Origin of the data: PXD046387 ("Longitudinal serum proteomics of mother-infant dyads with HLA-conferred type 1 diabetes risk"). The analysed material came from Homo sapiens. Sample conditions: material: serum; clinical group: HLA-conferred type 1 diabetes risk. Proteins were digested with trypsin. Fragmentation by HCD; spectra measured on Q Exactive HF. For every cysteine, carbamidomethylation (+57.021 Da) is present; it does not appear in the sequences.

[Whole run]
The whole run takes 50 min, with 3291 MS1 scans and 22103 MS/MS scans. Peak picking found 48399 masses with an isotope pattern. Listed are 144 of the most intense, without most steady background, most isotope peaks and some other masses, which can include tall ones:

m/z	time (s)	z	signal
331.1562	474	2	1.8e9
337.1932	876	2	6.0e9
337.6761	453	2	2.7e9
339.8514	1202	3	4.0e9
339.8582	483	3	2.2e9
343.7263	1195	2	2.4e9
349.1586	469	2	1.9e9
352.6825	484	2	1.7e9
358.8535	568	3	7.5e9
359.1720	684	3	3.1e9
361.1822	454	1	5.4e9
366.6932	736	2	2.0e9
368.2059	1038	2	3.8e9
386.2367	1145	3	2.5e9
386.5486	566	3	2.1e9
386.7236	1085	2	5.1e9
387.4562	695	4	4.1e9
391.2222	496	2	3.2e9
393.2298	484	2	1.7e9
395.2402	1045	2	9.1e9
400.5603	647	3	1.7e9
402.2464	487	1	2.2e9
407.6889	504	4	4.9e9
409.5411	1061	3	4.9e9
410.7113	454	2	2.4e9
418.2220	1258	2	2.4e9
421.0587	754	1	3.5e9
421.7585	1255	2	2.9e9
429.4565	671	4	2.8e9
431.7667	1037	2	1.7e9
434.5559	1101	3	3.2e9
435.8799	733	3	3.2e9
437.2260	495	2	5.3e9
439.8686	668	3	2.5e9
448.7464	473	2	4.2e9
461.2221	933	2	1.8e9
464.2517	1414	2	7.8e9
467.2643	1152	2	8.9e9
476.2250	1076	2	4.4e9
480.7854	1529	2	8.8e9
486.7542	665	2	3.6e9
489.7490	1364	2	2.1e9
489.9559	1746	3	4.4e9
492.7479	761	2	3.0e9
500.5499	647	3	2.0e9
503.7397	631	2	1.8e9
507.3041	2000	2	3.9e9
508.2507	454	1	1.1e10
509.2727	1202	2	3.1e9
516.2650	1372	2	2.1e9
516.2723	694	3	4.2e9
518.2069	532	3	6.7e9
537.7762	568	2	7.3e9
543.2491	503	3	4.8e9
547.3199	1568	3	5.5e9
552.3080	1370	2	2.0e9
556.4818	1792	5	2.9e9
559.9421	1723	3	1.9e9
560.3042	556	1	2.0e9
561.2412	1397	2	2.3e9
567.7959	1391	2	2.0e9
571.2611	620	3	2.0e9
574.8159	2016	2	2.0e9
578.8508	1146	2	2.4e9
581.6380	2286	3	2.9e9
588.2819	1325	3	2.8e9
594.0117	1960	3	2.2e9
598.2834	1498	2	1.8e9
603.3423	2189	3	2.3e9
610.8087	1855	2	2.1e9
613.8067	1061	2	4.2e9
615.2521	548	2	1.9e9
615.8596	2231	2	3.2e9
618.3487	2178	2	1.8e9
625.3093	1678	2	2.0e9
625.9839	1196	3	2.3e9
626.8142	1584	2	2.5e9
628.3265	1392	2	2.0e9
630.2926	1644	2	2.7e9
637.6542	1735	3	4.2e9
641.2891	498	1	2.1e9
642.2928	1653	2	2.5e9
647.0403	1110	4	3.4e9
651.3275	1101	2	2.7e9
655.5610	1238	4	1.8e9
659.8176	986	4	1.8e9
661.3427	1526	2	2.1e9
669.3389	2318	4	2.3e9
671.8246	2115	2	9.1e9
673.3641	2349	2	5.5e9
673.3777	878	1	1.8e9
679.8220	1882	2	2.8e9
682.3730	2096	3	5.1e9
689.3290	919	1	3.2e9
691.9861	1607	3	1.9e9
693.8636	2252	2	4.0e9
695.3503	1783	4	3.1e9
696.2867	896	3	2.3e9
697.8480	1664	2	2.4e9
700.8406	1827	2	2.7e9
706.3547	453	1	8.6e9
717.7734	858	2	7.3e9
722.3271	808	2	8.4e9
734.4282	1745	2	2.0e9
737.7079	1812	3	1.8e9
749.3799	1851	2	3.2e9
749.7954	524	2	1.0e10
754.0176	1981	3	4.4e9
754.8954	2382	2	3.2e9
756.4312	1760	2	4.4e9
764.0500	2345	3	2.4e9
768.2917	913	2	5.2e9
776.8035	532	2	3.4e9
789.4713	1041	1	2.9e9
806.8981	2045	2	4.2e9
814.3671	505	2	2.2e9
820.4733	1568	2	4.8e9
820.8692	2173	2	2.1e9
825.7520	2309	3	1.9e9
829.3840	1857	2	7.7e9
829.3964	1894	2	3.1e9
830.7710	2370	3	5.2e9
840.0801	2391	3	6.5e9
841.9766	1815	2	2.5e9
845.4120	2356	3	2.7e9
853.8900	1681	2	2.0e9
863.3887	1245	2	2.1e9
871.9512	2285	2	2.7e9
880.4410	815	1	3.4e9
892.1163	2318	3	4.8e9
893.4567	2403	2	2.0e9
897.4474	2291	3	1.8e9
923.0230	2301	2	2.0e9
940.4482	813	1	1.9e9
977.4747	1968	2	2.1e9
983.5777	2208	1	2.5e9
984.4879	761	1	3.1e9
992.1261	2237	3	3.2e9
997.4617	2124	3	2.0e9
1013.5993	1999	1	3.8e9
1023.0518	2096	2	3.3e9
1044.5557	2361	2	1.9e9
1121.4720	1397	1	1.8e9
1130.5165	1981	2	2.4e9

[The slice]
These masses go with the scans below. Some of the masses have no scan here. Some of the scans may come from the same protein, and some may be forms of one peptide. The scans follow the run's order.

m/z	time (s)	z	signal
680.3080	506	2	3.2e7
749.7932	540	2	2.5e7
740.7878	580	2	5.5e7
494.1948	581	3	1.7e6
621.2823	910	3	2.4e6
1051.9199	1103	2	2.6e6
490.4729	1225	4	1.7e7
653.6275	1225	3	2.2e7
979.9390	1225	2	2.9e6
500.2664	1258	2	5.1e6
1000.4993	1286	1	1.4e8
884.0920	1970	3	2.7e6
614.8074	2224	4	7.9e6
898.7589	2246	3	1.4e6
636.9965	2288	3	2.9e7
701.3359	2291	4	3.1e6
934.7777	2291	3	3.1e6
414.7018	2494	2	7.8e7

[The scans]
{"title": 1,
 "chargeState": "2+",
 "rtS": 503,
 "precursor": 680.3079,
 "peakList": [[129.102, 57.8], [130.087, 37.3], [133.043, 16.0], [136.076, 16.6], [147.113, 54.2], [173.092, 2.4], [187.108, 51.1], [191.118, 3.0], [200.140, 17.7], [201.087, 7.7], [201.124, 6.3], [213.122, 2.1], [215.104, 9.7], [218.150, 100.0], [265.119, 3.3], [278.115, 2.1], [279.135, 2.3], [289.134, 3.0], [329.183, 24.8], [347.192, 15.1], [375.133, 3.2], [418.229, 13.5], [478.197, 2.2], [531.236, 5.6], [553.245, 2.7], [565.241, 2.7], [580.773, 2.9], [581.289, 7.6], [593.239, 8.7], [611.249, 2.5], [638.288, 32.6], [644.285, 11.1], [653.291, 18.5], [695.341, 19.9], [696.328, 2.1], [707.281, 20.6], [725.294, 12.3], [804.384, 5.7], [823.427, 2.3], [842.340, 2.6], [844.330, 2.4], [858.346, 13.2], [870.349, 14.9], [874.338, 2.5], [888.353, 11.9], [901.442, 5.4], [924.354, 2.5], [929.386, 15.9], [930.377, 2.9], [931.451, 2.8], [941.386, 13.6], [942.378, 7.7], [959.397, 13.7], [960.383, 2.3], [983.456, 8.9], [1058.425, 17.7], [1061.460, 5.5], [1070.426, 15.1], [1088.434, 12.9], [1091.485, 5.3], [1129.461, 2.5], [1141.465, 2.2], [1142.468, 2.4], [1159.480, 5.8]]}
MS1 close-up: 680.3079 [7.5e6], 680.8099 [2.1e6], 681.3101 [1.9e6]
Labelled peaks: y1 +K = 147.113 | y2 +A = 218.150 | y3 +E = 347.192 | y4 +A = 418.229 | y5 +Y = 581.289 | y6 +N = 695.341 | b2 +DV = 215.104 | b3 +C = 375.133 | b6 +K(+162.05)NY = 942.378 | b8 +AE = 1142.468 | y1-H2O = 129.102 | y1-NH3 = 130.087 | y2-H2O = 200.140 | y2-NH3 = 201.124 | y3-H2O = 329.183 | a2 = 187.108 | int. AE-CO = 173.092 | int. AE = 201.087 | int. NY = 278.115 | immonium C(cam) = 133.043 | immonium Y = 136.076
Plausible peptides:
  DVCK(+162.05)NYAEAK, 55%
  other, 45%
Source protein: Albumin (ALB, P02768), if the peptide is right

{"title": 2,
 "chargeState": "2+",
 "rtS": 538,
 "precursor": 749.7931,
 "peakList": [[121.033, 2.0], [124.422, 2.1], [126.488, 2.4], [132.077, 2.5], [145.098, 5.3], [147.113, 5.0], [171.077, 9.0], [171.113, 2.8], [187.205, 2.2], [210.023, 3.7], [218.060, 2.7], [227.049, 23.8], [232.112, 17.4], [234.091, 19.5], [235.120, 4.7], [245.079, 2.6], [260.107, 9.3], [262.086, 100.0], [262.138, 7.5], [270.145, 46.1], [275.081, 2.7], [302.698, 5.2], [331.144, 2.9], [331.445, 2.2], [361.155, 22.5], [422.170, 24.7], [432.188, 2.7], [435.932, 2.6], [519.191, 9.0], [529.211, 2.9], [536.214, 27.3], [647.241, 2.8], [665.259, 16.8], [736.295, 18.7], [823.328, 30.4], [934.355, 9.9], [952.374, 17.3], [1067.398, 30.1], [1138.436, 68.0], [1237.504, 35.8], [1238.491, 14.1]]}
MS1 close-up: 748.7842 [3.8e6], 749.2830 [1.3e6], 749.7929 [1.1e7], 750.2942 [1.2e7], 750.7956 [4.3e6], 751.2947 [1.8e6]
Labelled peaks: y1 +K = 147.113 | y2 +D = 262.138 | y3 +C = 422.170 | y4 +N = 536.214 | y5 +E = 665.259 | y6 +A = 736.295 | y7 +S = 823.328 | y8 +E = 952.374 | y9 +D = 1067.398 | y10 +A = 1138.436 | y11 +V = 1237.504 | b2 +TC = 262.086 | b3 +V = 361.155 | b4 +A = 432.188 | y4-NH3 = 519.191 | y5-H2O = 647.241 | y8-H2O = 934.355 | b5-H2O = 529.211 | a2 = 234.091 | int. VA = 171.113 | int. CV-CO = 232.112 | int. DE = 245.079 | int. CV = 260.107 | int. NC = 275.081 | int. CVA = 331.144
Plausible peptides:
  TCVADESAENCDK, 99%
Source protein: Albumin (ALB, P02768)

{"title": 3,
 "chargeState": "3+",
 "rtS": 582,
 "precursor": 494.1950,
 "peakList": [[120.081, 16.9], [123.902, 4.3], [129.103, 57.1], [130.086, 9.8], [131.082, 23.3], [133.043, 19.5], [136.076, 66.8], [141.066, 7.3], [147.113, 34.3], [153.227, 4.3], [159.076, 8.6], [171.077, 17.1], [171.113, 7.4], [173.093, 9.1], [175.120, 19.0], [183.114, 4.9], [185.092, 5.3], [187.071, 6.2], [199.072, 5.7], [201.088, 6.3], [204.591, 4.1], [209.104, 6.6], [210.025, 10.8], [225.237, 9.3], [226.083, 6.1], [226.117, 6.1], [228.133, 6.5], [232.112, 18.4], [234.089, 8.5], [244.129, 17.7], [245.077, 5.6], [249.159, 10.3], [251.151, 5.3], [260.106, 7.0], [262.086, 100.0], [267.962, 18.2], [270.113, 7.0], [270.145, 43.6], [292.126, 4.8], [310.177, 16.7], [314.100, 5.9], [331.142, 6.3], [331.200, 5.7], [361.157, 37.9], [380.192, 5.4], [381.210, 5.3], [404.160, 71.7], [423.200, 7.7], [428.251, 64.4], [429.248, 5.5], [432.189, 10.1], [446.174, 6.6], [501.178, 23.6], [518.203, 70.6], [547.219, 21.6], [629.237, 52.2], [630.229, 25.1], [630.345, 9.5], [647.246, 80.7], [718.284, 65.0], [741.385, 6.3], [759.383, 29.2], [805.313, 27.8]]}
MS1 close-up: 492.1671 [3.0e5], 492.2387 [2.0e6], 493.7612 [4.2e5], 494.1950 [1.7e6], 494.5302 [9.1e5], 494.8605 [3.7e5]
Compared with scan 2, this peptide measures about 18.01 Da lighter. Shared peaks include that scan's b2, b3, b4 and y1. Moved by the same mass: that scan's y2 to 244.129, y3 to 404.160, y4 to 518.203, y5 to 647.246, y6 to 718.284.
Labelled peaks: y1 +K = 147.113 | y2 +D(-18.01) = 244.129 | y3 +C = 404.160 | y4 +N = 518.203 | y5 +E = 647.246 | y6 +A = 718.284 | y7 +S = 805.313 | b2 +TC = 262.086 | b3 +V = 361.157 | b4 +A = 432.189 | b5 +D = 547.219 | y1-H2O = 129.103 | y1-NH3 = 130.086 | y2-H2O = 226.117 | y4-NH3 = 501.178 | y5-H2O = 629.237 | a2 = 234.089 | int. SA-CO = 131.082 | int. SA-H2O = 141.066 | int. SA = 159.076 | int. VA = 171.113 | int. AE-CO = 173.093 | int. AD = 187.071 | int. AE = 201.088 | int. CV-CO = 232.112 | int. DE = 245.077 | int. CV = 260.106 | int. CVA = 331.142 | int. CVAD = 446.174 | immonium C(cam) = 133.043
Plausible peptides:
  TCVADESAENCD(-18.01)K, 90%
Source protein: Albumin (ALB, P02768)

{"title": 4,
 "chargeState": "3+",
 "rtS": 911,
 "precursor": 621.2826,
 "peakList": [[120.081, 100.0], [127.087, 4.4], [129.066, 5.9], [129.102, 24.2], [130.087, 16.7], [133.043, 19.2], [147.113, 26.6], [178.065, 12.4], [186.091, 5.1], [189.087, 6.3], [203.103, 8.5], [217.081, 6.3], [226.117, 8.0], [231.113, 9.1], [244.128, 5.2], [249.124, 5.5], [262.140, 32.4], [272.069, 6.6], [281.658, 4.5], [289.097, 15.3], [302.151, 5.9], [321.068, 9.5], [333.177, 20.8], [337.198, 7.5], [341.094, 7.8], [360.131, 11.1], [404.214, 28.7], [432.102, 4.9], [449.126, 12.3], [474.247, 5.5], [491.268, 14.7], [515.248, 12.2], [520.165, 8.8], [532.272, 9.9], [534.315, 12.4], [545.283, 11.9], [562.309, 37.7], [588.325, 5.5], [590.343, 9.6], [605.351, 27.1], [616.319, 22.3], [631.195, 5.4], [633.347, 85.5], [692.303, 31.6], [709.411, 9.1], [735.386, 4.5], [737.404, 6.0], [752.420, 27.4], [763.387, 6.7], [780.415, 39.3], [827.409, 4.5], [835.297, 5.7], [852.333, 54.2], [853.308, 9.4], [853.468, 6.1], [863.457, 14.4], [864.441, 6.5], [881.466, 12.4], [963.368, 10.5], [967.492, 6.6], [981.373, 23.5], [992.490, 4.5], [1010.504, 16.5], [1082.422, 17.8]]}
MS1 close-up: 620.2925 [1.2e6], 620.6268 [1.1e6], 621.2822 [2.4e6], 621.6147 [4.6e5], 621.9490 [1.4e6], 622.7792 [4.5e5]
Labelled peaks: y1 +K = 147.113 | y2 +D = 262.140 | y3 +A = 333.177 | y4 +A = 404.214 | y5 +Q = 532.272 | y6 +C = 692.303 | y7 +C = 852.333 | y8 +E = 981.373 | y9 +T = 1082.422 | b3 +RYK(+43.01) = 491.268 | b4 +A = 562.309 | b4²⁺ = 281.658 | b5 +A = 633.347 | b6 +F = 780.415 | b7 +T = 881.466 | b8 +E = 1010.504 | y1-H2O = 129.102 | y1-NH3 = 130.087 | y2-H2O = 244.128 | y5-NH3 = 515.248 | y8-H2O = 963.368 | b3-NH3 = 474.247 | b4-NH3 = 545.283 | b5-NH3 = 616.319 | b6-NH3 = 763.387 | b7-H2O = 863.457 | b7-NH3 = 864.441 | b8-H2O = 992.490 | a4 = 534.315 | a5 = 605.351 | a6 = 752.420 | a7 = 853.468 | int. FT-H2O = 231.113 | int. FT = 249.124 | int. CQ = 289.097 | int. CC = 321.068 | int. CQA = 360.131 | int. CCQ = 449.126 | int. CCQA = 520.165 | immonium F = 120.081 | immonium C(cam) = 133.043
Plausible peptides:
  RYK(+43.01)AAFTECCQAADK, 55%
  (+43.01)-RYKAAFTECCQAADK, 30%
The peaks do not settle the modification site.
Source protein: Albumin (ALB, P02768)

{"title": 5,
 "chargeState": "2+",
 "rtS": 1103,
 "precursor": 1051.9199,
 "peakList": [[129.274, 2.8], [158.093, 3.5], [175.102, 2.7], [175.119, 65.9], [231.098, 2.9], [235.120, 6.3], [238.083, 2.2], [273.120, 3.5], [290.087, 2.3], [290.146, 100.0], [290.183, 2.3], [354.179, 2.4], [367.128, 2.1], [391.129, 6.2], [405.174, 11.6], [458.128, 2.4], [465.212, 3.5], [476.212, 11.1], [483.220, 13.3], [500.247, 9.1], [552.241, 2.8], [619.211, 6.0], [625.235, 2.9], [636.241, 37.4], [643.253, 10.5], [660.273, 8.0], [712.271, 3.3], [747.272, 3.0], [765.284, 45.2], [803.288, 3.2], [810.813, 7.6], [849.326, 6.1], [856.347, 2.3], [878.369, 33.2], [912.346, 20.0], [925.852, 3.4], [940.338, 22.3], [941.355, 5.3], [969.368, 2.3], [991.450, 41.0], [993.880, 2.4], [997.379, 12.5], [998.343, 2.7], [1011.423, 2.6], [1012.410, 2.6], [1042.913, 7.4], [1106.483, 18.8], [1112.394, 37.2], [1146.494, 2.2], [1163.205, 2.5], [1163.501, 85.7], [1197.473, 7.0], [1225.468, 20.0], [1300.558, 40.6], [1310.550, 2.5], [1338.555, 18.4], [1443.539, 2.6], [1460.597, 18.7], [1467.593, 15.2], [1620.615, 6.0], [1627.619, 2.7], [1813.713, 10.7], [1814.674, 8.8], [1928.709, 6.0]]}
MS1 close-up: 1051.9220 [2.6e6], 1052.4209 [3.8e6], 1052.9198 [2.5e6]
Labelled peaks: y1 +R = 175.119 | y2 +D = 290.146 | y3 +D = 405.174 | y4 +A = 476.212 | y5 +C = 636.241 | y6 +E = 765.284 | y7 +L = 878.369 | y8 +L = 991.450 | y9 +D = 1106.483 | y10 +G = 1163.501 | y11 +H = 1300.558 | y12 +C = 1460.597 | y13 +C = 1620.615 | y13²⁺ = 810.813 | y15²⁺ +TE = 925.852 | b3 +VH(+15.99)T = 354.179 | b4 +E = 483.220 | b5 +C = 643.253 | b6 +C = 803.288 | b7 +H = 940.338 | b8 +G = 997.379 | b9 +D = 1112.394 | b10 +L = 1225.468 | b11 +L = 1338.555 | b12 +E = 1467.593 | b13 +C = 1627.619 | b15 +AD = 1813.713 | b16 +D = 1928.709 | y1-NH3 = 158.093 | y2-NH3 = 273.120 | y5-NH3 = 619.211 | y6-H2O = 747.272 | y10-NH3 = 1146.494 | y12-NH3 = 1443.539 | y16-NH3²⁺ = 993.880 | b2-H2O = 235.120 | b4-H2O = 465.212 | b5-H2O = 625.235 | a7 = 912.346 | a8 = 969.368 | a10 = 1197.473 | parent-H2O²⁺ = 1042.913 | int. TE = 231.098 | int. TEC = 391.129 | int. CCH = 458.128
Plausible peptides:
  VH(+15.99)TECCHGDLLECADDR, 75%
  other, 25%
Source protein: Albumin (ALB, P02768), if the peptide is right

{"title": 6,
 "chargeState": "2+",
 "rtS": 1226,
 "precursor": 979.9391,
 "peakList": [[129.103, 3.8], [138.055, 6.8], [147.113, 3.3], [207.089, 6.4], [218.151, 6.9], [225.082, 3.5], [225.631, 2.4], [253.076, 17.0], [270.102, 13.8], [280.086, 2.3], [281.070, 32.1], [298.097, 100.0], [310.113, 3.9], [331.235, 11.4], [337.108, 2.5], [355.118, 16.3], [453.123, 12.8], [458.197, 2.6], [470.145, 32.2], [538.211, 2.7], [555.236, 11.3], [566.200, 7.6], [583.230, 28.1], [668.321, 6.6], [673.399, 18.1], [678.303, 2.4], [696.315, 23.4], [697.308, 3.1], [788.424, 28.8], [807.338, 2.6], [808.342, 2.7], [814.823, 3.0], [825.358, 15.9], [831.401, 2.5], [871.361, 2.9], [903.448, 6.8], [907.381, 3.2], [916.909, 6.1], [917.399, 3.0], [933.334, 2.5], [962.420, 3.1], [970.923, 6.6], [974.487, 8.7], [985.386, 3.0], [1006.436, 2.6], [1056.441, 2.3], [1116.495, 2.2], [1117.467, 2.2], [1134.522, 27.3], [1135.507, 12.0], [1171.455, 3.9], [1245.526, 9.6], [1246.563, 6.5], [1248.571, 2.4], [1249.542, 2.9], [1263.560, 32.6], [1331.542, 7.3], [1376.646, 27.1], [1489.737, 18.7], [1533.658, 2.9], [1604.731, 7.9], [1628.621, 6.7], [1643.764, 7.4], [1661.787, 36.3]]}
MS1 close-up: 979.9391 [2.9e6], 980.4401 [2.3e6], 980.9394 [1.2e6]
Labelled peaks: y1 +K = 147.113 | y2 +A = 218.151 | y3 +L = 331.235 | y6 +RAD = 673.399 | y7 +D = 788.424 | y8 +D = 903.448 | y9 +A = 974.487 | y10 +C = 1134.522 | y11 +E = 1263.560 | y12 +L = 1376.646 | y13 +L = 1489.737 | y14 +D = 1604.731 | y15 +G = 1661.787 | y15²⁺ = 831.401 | b2 +CH = 298.097 | b3 +G = 355.118 | b4 +D = 470.145 | b5 +L = 583.230 | b6 +L = 696.315 | b7 +E = 825.358 | b8 +C = 985.386 | b9 +A = 1056.441 | b10 +D = 1171.455 | b14 = 1628.621 | b14²⁺ = 814.823 | b15²⁺ +L = 871.361 | y1-H2O = 129.103 | y10-H2O = 1116.495 | y15-H2O = 1643.764 | b2-H2O = 280.086 | b3-H2O = 337.108 | b6-H2O = 678.303 | b7-H2O = 807.338 | a2 = 270.102 | a5 = 555.236 | a6 = 668.321 | parent-H2O²⁺ = 970.923 | int. HGD = 310.113 | int. ADDR = 458.197 | b7-H2O M+1 = 808.342
Plausible peptides:
  CHGDLLECADDRADLAK, 99%
Source protein: Albumin (ALB, P02768)

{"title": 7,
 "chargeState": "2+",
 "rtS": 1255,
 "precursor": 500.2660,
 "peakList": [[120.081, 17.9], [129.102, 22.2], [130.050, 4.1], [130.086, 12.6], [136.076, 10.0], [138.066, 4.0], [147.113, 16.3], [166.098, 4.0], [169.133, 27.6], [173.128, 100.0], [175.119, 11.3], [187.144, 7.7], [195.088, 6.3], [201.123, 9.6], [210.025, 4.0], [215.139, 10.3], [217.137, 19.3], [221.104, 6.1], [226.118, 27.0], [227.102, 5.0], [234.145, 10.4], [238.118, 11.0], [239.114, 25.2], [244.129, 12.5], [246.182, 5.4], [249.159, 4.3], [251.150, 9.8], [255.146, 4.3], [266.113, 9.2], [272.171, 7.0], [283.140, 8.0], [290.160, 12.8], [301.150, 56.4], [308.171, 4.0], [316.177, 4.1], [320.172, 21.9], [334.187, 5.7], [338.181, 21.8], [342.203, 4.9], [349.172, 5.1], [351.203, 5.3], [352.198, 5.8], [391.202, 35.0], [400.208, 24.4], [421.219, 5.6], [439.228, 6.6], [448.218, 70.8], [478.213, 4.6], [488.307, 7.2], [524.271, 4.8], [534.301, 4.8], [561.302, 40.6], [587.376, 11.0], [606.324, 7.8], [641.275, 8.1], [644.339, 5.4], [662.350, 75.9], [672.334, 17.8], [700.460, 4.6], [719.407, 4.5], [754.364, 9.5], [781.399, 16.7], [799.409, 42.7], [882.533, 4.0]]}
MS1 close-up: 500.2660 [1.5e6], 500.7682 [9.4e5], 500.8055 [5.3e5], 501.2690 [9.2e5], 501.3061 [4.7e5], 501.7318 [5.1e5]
Labelled peaks: y1 +K = 147.113 | y2 +D(-18.01) = 244.129 | y3 +G = 301.150 | y4 +F = 448.218 | y5 +L = 561.302 | y6 +T = 662.350 | y7 +H = 799.409 | y7²⁺ = 400.208 | b2 +SL = 201.123 | b3 +H = 338.181 | b4 +T = 439.228 | y1-H2O = 129.102 | y1-NH3 = 130.086 | y2-H2O = 226.118 | y2-NH3 = 227.102 | y3-H2O = 283.140 | y6-H2O = 644.339 | y7-H2O = 781.399 | y7-H2O²⁺ = 391.202 | b3-H2O = 320.172 | b4-H2O = 421.219 | b5-H2O = 534.301 | a2 = 173.128 | int. TL-CO = 187.144 | int. TL = 215.139 | int. HT-H2O = 221.104 | int. HT = 239.114 | int. LH = 251.150 | int. LHT-H2O = 334.187 | int. LHT = 352.198 | immonium F = 120.081
Plausible peptides:
  SLHTLFGD(-18.01)K, 90%
Source protein: Albumin (ALB, P02768)

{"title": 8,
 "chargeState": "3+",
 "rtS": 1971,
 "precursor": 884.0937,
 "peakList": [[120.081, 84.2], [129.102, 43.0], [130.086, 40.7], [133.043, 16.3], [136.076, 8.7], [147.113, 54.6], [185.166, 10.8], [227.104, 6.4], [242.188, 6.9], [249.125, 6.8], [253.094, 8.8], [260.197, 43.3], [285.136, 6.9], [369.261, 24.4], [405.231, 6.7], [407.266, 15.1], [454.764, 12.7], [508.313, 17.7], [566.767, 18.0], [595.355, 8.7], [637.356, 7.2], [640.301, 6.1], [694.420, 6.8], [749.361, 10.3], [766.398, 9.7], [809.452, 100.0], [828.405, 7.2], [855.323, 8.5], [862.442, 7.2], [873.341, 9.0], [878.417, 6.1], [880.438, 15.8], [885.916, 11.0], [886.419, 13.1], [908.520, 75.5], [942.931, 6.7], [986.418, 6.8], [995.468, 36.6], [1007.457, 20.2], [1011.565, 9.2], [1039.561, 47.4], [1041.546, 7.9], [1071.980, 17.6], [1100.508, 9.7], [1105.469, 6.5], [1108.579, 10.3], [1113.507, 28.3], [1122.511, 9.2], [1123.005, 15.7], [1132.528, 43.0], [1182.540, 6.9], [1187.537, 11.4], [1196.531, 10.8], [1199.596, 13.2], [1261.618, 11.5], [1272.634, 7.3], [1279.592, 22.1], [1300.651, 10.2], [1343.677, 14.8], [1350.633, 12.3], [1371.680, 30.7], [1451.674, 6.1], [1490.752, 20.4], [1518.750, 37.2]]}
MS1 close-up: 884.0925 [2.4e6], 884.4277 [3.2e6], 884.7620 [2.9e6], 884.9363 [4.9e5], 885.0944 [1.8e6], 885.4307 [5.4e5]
Labelled peaks: y1 +K = 147.113 | y2 +L = 260.197 | y3 +F = 407.266 | y4 +T = 508.313 | y5 +E = 637.356 | y6 +E = 766.398 | y7 +N = 880.438 | y8 +D = 995.468 | y9 +H = 1132.528 | y9²⁺ = 566.767 | y10 +F = 1279.592 | y10²⁺ = 640.301 | y11 +A = 1350.633 | y12 +T = 1451.674 | b3 +LVR = 369.261 | b5 +PE = 595.355 | b6 +V = 694.420 | b7 +D = 809.452 | b7²⁺ = 405.231 | b8 +V = 908.520 | b8²⁺ = 454.764 | b9 +M = 1039.561 | b10 +C = 1199.596 | b11 +T = 1300.651 | b12 +A = 1371.680 | b13 +F = 1518.750 | b14²⁺ +H = 828.405 | b15²⁺ +D = 885.916 | b16²⁺ +N = 942.931 | b17²⁺ +E = 1007.457 | b18²⁺ +E = 1071.980 | b19²⁺ +T = 1122.511 | y1-H2O = 129.102 | y1-NH3 = 130.086 | y2-H2O = 242.188 | b19-H2O²⁺ = 1113.507 | b20-NH3²⁺ = 1187.537 | a2 = 185.166 | a9 = 1011.565 | a12 = 1343.677 | a13 = 1490.752 | parent-NH3³⁺ = 878.417 | int. PE = 227.104 | int. TF = 249.125 | int. HD = 253.094 | int. FH = 285.136 | immonium F = 120.081 | immonium C(cam) = 133.043 | b15²⁺ M+1 = 886.419 | b19²⁺ M+1 = 1123.005
Plausible peptides:
  LVRPEVDVMCTAFHDNEETFLK, 99%
Source protein: Albumin (ALB, P02768)

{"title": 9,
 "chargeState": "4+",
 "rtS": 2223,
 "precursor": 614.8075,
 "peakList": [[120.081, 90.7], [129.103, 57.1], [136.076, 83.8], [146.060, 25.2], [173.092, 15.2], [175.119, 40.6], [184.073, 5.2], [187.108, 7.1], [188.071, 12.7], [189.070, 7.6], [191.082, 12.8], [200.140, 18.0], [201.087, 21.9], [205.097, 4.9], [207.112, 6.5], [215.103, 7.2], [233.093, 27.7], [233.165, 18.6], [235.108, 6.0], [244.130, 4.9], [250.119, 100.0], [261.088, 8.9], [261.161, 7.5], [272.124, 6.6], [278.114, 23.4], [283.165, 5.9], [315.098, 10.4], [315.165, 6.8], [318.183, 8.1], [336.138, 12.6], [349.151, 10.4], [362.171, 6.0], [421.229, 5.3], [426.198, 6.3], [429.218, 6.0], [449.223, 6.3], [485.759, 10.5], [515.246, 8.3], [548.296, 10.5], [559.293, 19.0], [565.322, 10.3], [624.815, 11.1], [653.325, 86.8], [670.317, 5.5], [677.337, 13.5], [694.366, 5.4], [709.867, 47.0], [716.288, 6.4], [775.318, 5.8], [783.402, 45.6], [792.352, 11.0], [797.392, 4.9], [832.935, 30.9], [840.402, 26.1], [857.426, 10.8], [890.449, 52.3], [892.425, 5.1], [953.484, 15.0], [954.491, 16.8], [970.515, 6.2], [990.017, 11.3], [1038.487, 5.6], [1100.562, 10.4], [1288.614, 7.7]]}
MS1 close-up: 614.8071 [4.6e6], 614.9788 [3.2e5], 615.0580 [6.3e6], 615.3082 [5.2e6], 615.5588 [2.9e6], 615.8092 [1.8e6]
Labelled peaks: y1 +R = 175.119 | y4 +YAR = 565.322 | y4²⁺ = 283.165 | y5 +E = 694.366 | y6 +Y = 857.426 | y6²⁺ = 429.218 | y7 +L = 970.515 | y7²⁺ = 485.759 | y8²⁺ +F = 559.293 | y9²⁺ +M = 624.815 | y10²⁺ +G = 653.325 | y11²⁺ +L = 709.867 | y12²⁺ +F = 783.402 | y13²⁺ +V = 832.935 | y14²⁺ +D = 890.449 | y15²⁺ +K = 954.491 | y16²⁺ +A = 990.017 | b2 +NY = 278.114 | b3 +A = 349.151 | b7 = 792.352 | b9 +VF = 1038.487 | b12²⁺ +LGM = 670.317 | y4-NH3 = 548.296 | y6-NH3 = 840.402 | y7-NH3 = 953.484 | y8-NH3 = 1100.562 | y10-NH3 = 1288.614 | b2-NH3 = 261.088 | a2 = 250.119 | int. AE-CO = 173.092 | int. DV-CO = 187.108 | int. GM = 189.070 | int. AK = 200.140 | int. AE = 201.087 | int. YA-CO = 207.112 | int. DV = 215.103 | int. FL-CO = 233.165 | int. YA = 235.108 | int. KD = 244.130 | int. FL = 261.161 | int. AEA = 272.124 | int. AKD = 315.165 | int. FLG = 318.183 | int. GMF = 336.138 | int. DVF = 362.171 | int. FLGM = 449.223 | immonium F = 120.081 | immonium Y = 136.076
Plausible peptides:
  NYAEAKDVFLGMFLYEYARR, 99%
Source protein: Albumin (ALB, P02768)

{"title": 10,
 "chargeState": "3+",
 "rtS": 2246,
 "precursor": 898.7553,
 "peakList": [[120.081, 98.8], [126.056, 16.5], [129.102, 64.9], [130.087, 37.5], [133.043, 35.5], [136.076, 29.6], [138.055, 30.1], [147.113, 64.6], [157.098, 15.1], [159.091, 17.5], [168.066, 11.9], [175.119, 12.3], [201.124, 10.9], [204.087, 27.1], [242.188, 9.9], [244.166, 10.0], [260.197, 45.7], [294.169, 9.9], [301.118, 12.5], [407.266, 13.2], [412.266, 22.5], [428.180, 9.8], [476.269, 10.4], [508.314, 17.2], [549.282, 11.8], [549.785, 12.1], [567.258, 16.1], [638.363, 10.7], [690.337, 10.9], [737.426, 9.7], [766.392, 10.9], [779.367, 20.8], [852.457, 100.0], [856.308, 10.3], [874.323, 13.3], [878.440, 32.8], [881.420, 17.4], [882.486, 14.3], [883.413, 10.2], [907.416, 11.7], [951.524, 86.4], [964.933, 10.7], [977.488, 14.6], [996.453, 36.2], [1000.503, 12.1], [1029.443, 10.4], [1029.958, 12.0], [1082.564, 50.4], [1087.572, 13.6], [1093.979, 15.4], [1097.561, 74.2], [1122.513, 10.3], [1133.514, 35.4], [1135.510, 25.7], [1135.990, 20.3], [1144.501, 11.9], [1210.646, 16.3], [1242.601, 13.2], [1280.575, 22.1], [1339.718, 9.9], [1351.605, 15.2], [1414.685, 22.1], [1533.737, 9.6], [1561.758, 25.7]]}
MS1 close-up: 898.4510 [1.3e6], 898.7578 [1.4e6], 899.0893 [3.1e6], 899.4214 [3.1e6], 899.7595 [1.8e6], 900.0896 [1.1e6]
Labelled peaks: y1 +K = 147.113 | y2 +L = 260.197 | y3 +F = 407.266 | y4 +T = 508.314 | y6 +EE = 766.392 | b16²⁺ = 964.933 | b18²⁺ +EE = 1093.979 | b19²⁺ +T = 1144.501 | y1-H2O = 129.102 | y1-NH3 = 130.087 | y2-H2O = 242.188 | b19-NH3²⁺ = 1135.990 | immonium F = 120.081 | immonium C(cam) = 133.043
Plausible peptides:
  LVRPEVDVM(+15.99)CT(+27.99)AFHDNEETFLK, 20%
  (+27.99)-LVRPEVDVM(+15.99)CTAFHDNEETFLK, 10%
  other, 70%
The peaks do not settle the modification site.
Source protein: Albumin (ALB, P02768), if the peptide is right

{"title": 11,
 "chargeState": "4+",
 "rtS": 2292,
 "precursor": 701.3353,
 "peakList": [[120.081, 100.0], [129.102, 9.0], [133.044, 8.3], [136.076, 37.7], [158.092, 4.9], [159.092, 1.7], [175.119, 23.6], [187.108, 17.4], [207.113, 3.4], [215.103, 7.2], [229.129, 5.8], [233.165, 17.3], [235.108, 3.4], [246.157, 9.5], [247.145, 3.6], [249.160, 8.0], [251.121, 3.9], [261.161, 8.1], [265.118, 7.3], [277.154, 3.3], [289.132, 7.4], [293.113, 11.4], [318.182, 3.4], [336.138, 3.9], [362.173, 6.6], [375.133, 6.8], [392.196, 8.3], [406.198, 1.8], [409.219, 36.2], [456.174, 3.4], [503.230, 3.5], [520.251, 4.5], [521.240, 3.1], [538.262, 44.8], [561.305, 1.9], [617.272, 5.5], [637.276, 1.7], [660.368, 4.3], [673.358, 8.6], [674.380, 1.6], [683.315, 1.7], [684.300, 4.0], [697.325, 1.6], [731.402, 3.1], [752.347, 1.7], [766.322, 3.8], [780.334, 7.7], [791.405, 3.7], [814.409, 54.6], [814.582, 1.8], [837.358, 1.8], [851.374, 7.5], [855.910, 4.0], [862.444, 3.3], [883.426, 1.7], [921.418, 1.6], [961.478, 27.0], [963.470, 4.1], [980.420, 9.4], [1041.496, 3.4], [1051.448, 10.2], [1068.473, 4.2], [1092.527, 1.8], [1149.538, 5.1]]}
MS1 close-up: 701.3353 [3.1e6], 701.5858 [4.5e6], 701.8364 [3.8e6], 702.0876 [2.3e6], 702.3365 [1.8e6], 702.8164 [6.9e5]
Labelled peaks: y1 +R = 175.119 | y2 +A = 246.157 | y3 +Y = 409.219 | y4 +E = 538.262 | y6 +LY = 814.409 | y7 +F = 961.478 | y8 +M = 1092.527 | y9 +G = 1149.538 | b2 +DV = 215.103 | b3 +C = 375.133 | b4 +K = 503.230 | b5 +N = 617.272 | b6 +Y = 780.334 | b7 +A = 851.374 | b8 +E = 980.420 | b9 +A = 1051.448 | b12²⁺ +KDV = 697.325 | b15²⁺ +FLG = 855.910 | y1-NH3 = 158.092 | y2-NH3 = 229.129 | y3-NH3 = 392.196 | y4-H2O = 520.251 | y4-NH3 = 521.240 | y5-H2O = 683.315 | y5-NH3 = 684.300 | a2 = 187.108 | int. YA-CO = 207.113 | int. FL-CO = 233.165 | int. YA = 235.108 | int. VF = 247.145 | int. LY-CO = 249.160 | int. FL = 261.161 | int. YE-CO = 265.118 | int. LY = 277.154 | int. CK = 289.132 | int. YE = 293.113 | int. FLG = 318.182 | int. GMF = 336.138 | int. DVF = 362.173 | int. LYE = 406.198 | int. YEY = 456.174 | immonium F = 120.081 | immonium C(cam) = 133.044 | immonium Y = 136.076
Plausible peptides:
  DVCKNYAEAKDVFLGMFLYEYAR, 99%
Source protein: Albumin (ALB, P02768)

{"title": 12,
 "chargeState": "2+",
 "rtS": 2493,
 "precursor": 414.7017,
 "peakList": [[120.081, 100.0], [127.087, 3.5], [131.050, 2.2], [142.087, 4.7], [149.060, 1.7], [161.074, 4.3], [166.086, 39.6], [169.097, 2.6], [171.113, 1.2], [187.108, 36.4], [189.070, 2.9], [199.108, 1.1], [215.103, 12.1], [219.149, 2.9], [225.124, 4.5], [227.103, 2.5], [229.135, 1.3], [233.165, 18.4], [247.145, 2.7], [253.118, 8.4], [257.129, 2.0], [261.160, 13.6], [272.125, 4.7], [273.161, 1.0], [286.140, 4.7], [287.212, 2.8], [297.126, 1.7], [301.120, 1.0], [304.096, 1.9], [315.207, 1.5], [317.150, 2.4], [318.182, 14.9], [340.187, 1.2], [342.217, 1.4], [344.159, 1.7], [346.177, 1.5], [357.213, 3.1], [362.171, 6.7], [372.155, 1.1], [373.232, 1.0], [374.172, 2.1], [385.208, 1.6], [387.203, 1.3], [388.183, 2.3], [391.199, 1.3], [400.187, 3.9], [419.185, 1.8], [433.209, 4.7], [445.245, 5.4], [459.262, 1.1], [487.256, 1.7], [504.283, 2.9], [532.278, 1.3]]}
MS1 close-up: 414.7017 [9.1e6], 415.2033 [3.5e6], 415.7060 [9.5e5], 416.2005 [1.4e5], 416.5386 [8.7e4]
Labelled peaks: y1 +F = 166.086 | y2 +M = 297.126 | b2 +DV = 215.103 | b3 +F = 362.171 | b5 +LG = 532.278 | b3-H2O = 344.159 | a2 = 187.108 | a5 = 504.283 | int. GM-CO = 161.074 | int. LG = 171.113 | int. GM = 189.070 | int. VF-CO = 219.149 | int. FL-CO = 233.165 | int. VF = 247.145 | int. FL = 261.160 | int. FLG = 318.182 | immonium F = 120.081
Plausible peptides:
  DVFLGMF, 75%
  other, 25%
Source protein: Albumin (ALB, P02768), if the peptide is right

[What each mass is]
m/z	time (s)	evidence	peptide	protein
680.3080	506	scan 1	DVCK(+162.05)NYAEAK (uncertain)	ALB, if the peptide is right
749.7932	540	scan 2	TCVADESAENCDK	ALB
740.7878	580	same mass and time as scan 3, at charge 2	TCVADESAENCD(-18.01)K	ALB
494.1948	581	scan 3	TCVADESAENCD(-18.01)K	ALB
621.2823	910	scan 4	RYK(+43.01)AAFTECCQAADK (site uncertain)	ALB
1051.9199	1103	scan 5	VH(+15.99)TECCHGDLLECADDR (uncertain)	ALB, if the peptide is right
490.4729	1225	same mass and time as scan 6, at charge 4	CHGDLLECADDRADLAK	ALB
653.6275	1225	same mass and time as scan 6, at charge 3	CHGDLLECADDRADLAK	ALB
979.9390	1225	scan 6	CHGDLLECADDRADLAK	ALB
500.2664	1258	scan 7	SLHTLFGD(-18.01)K	ALB
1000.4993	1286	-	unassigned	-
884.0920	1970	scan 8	LVRPEVDVMCTAFHDNEETFLK	ALB
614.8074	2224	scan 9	NYAEAKDVFLGMFLYEYARR	ALB
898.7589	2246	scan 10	LVRPEVDVM(+15.99)CT(+27.99)AFHDNEETFLK (only a guess)	ALB, if the peptide is right
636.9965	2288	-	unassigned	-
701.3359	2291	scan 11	DVCKNYAEAKDVFLGMFLYEYAR	ALB
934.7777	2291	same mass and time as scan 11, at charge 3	DVCKNYAEAKDVFLGMFLYEYAR	ALB
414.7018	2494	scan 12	DVFLGMF (uncertain)	ALB, if the peptide is right

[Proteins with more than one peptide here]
- Scans 2, 3, 4, 6, 7, 8, 9 and 11: 7 peptides of Albumin (ALB, P02768). These scans cover residues 76-97, 139-160, 184-198, 270-286 and 338-361 of its 609 residues. Scans 1, 5, 10 and 12 may belong here too.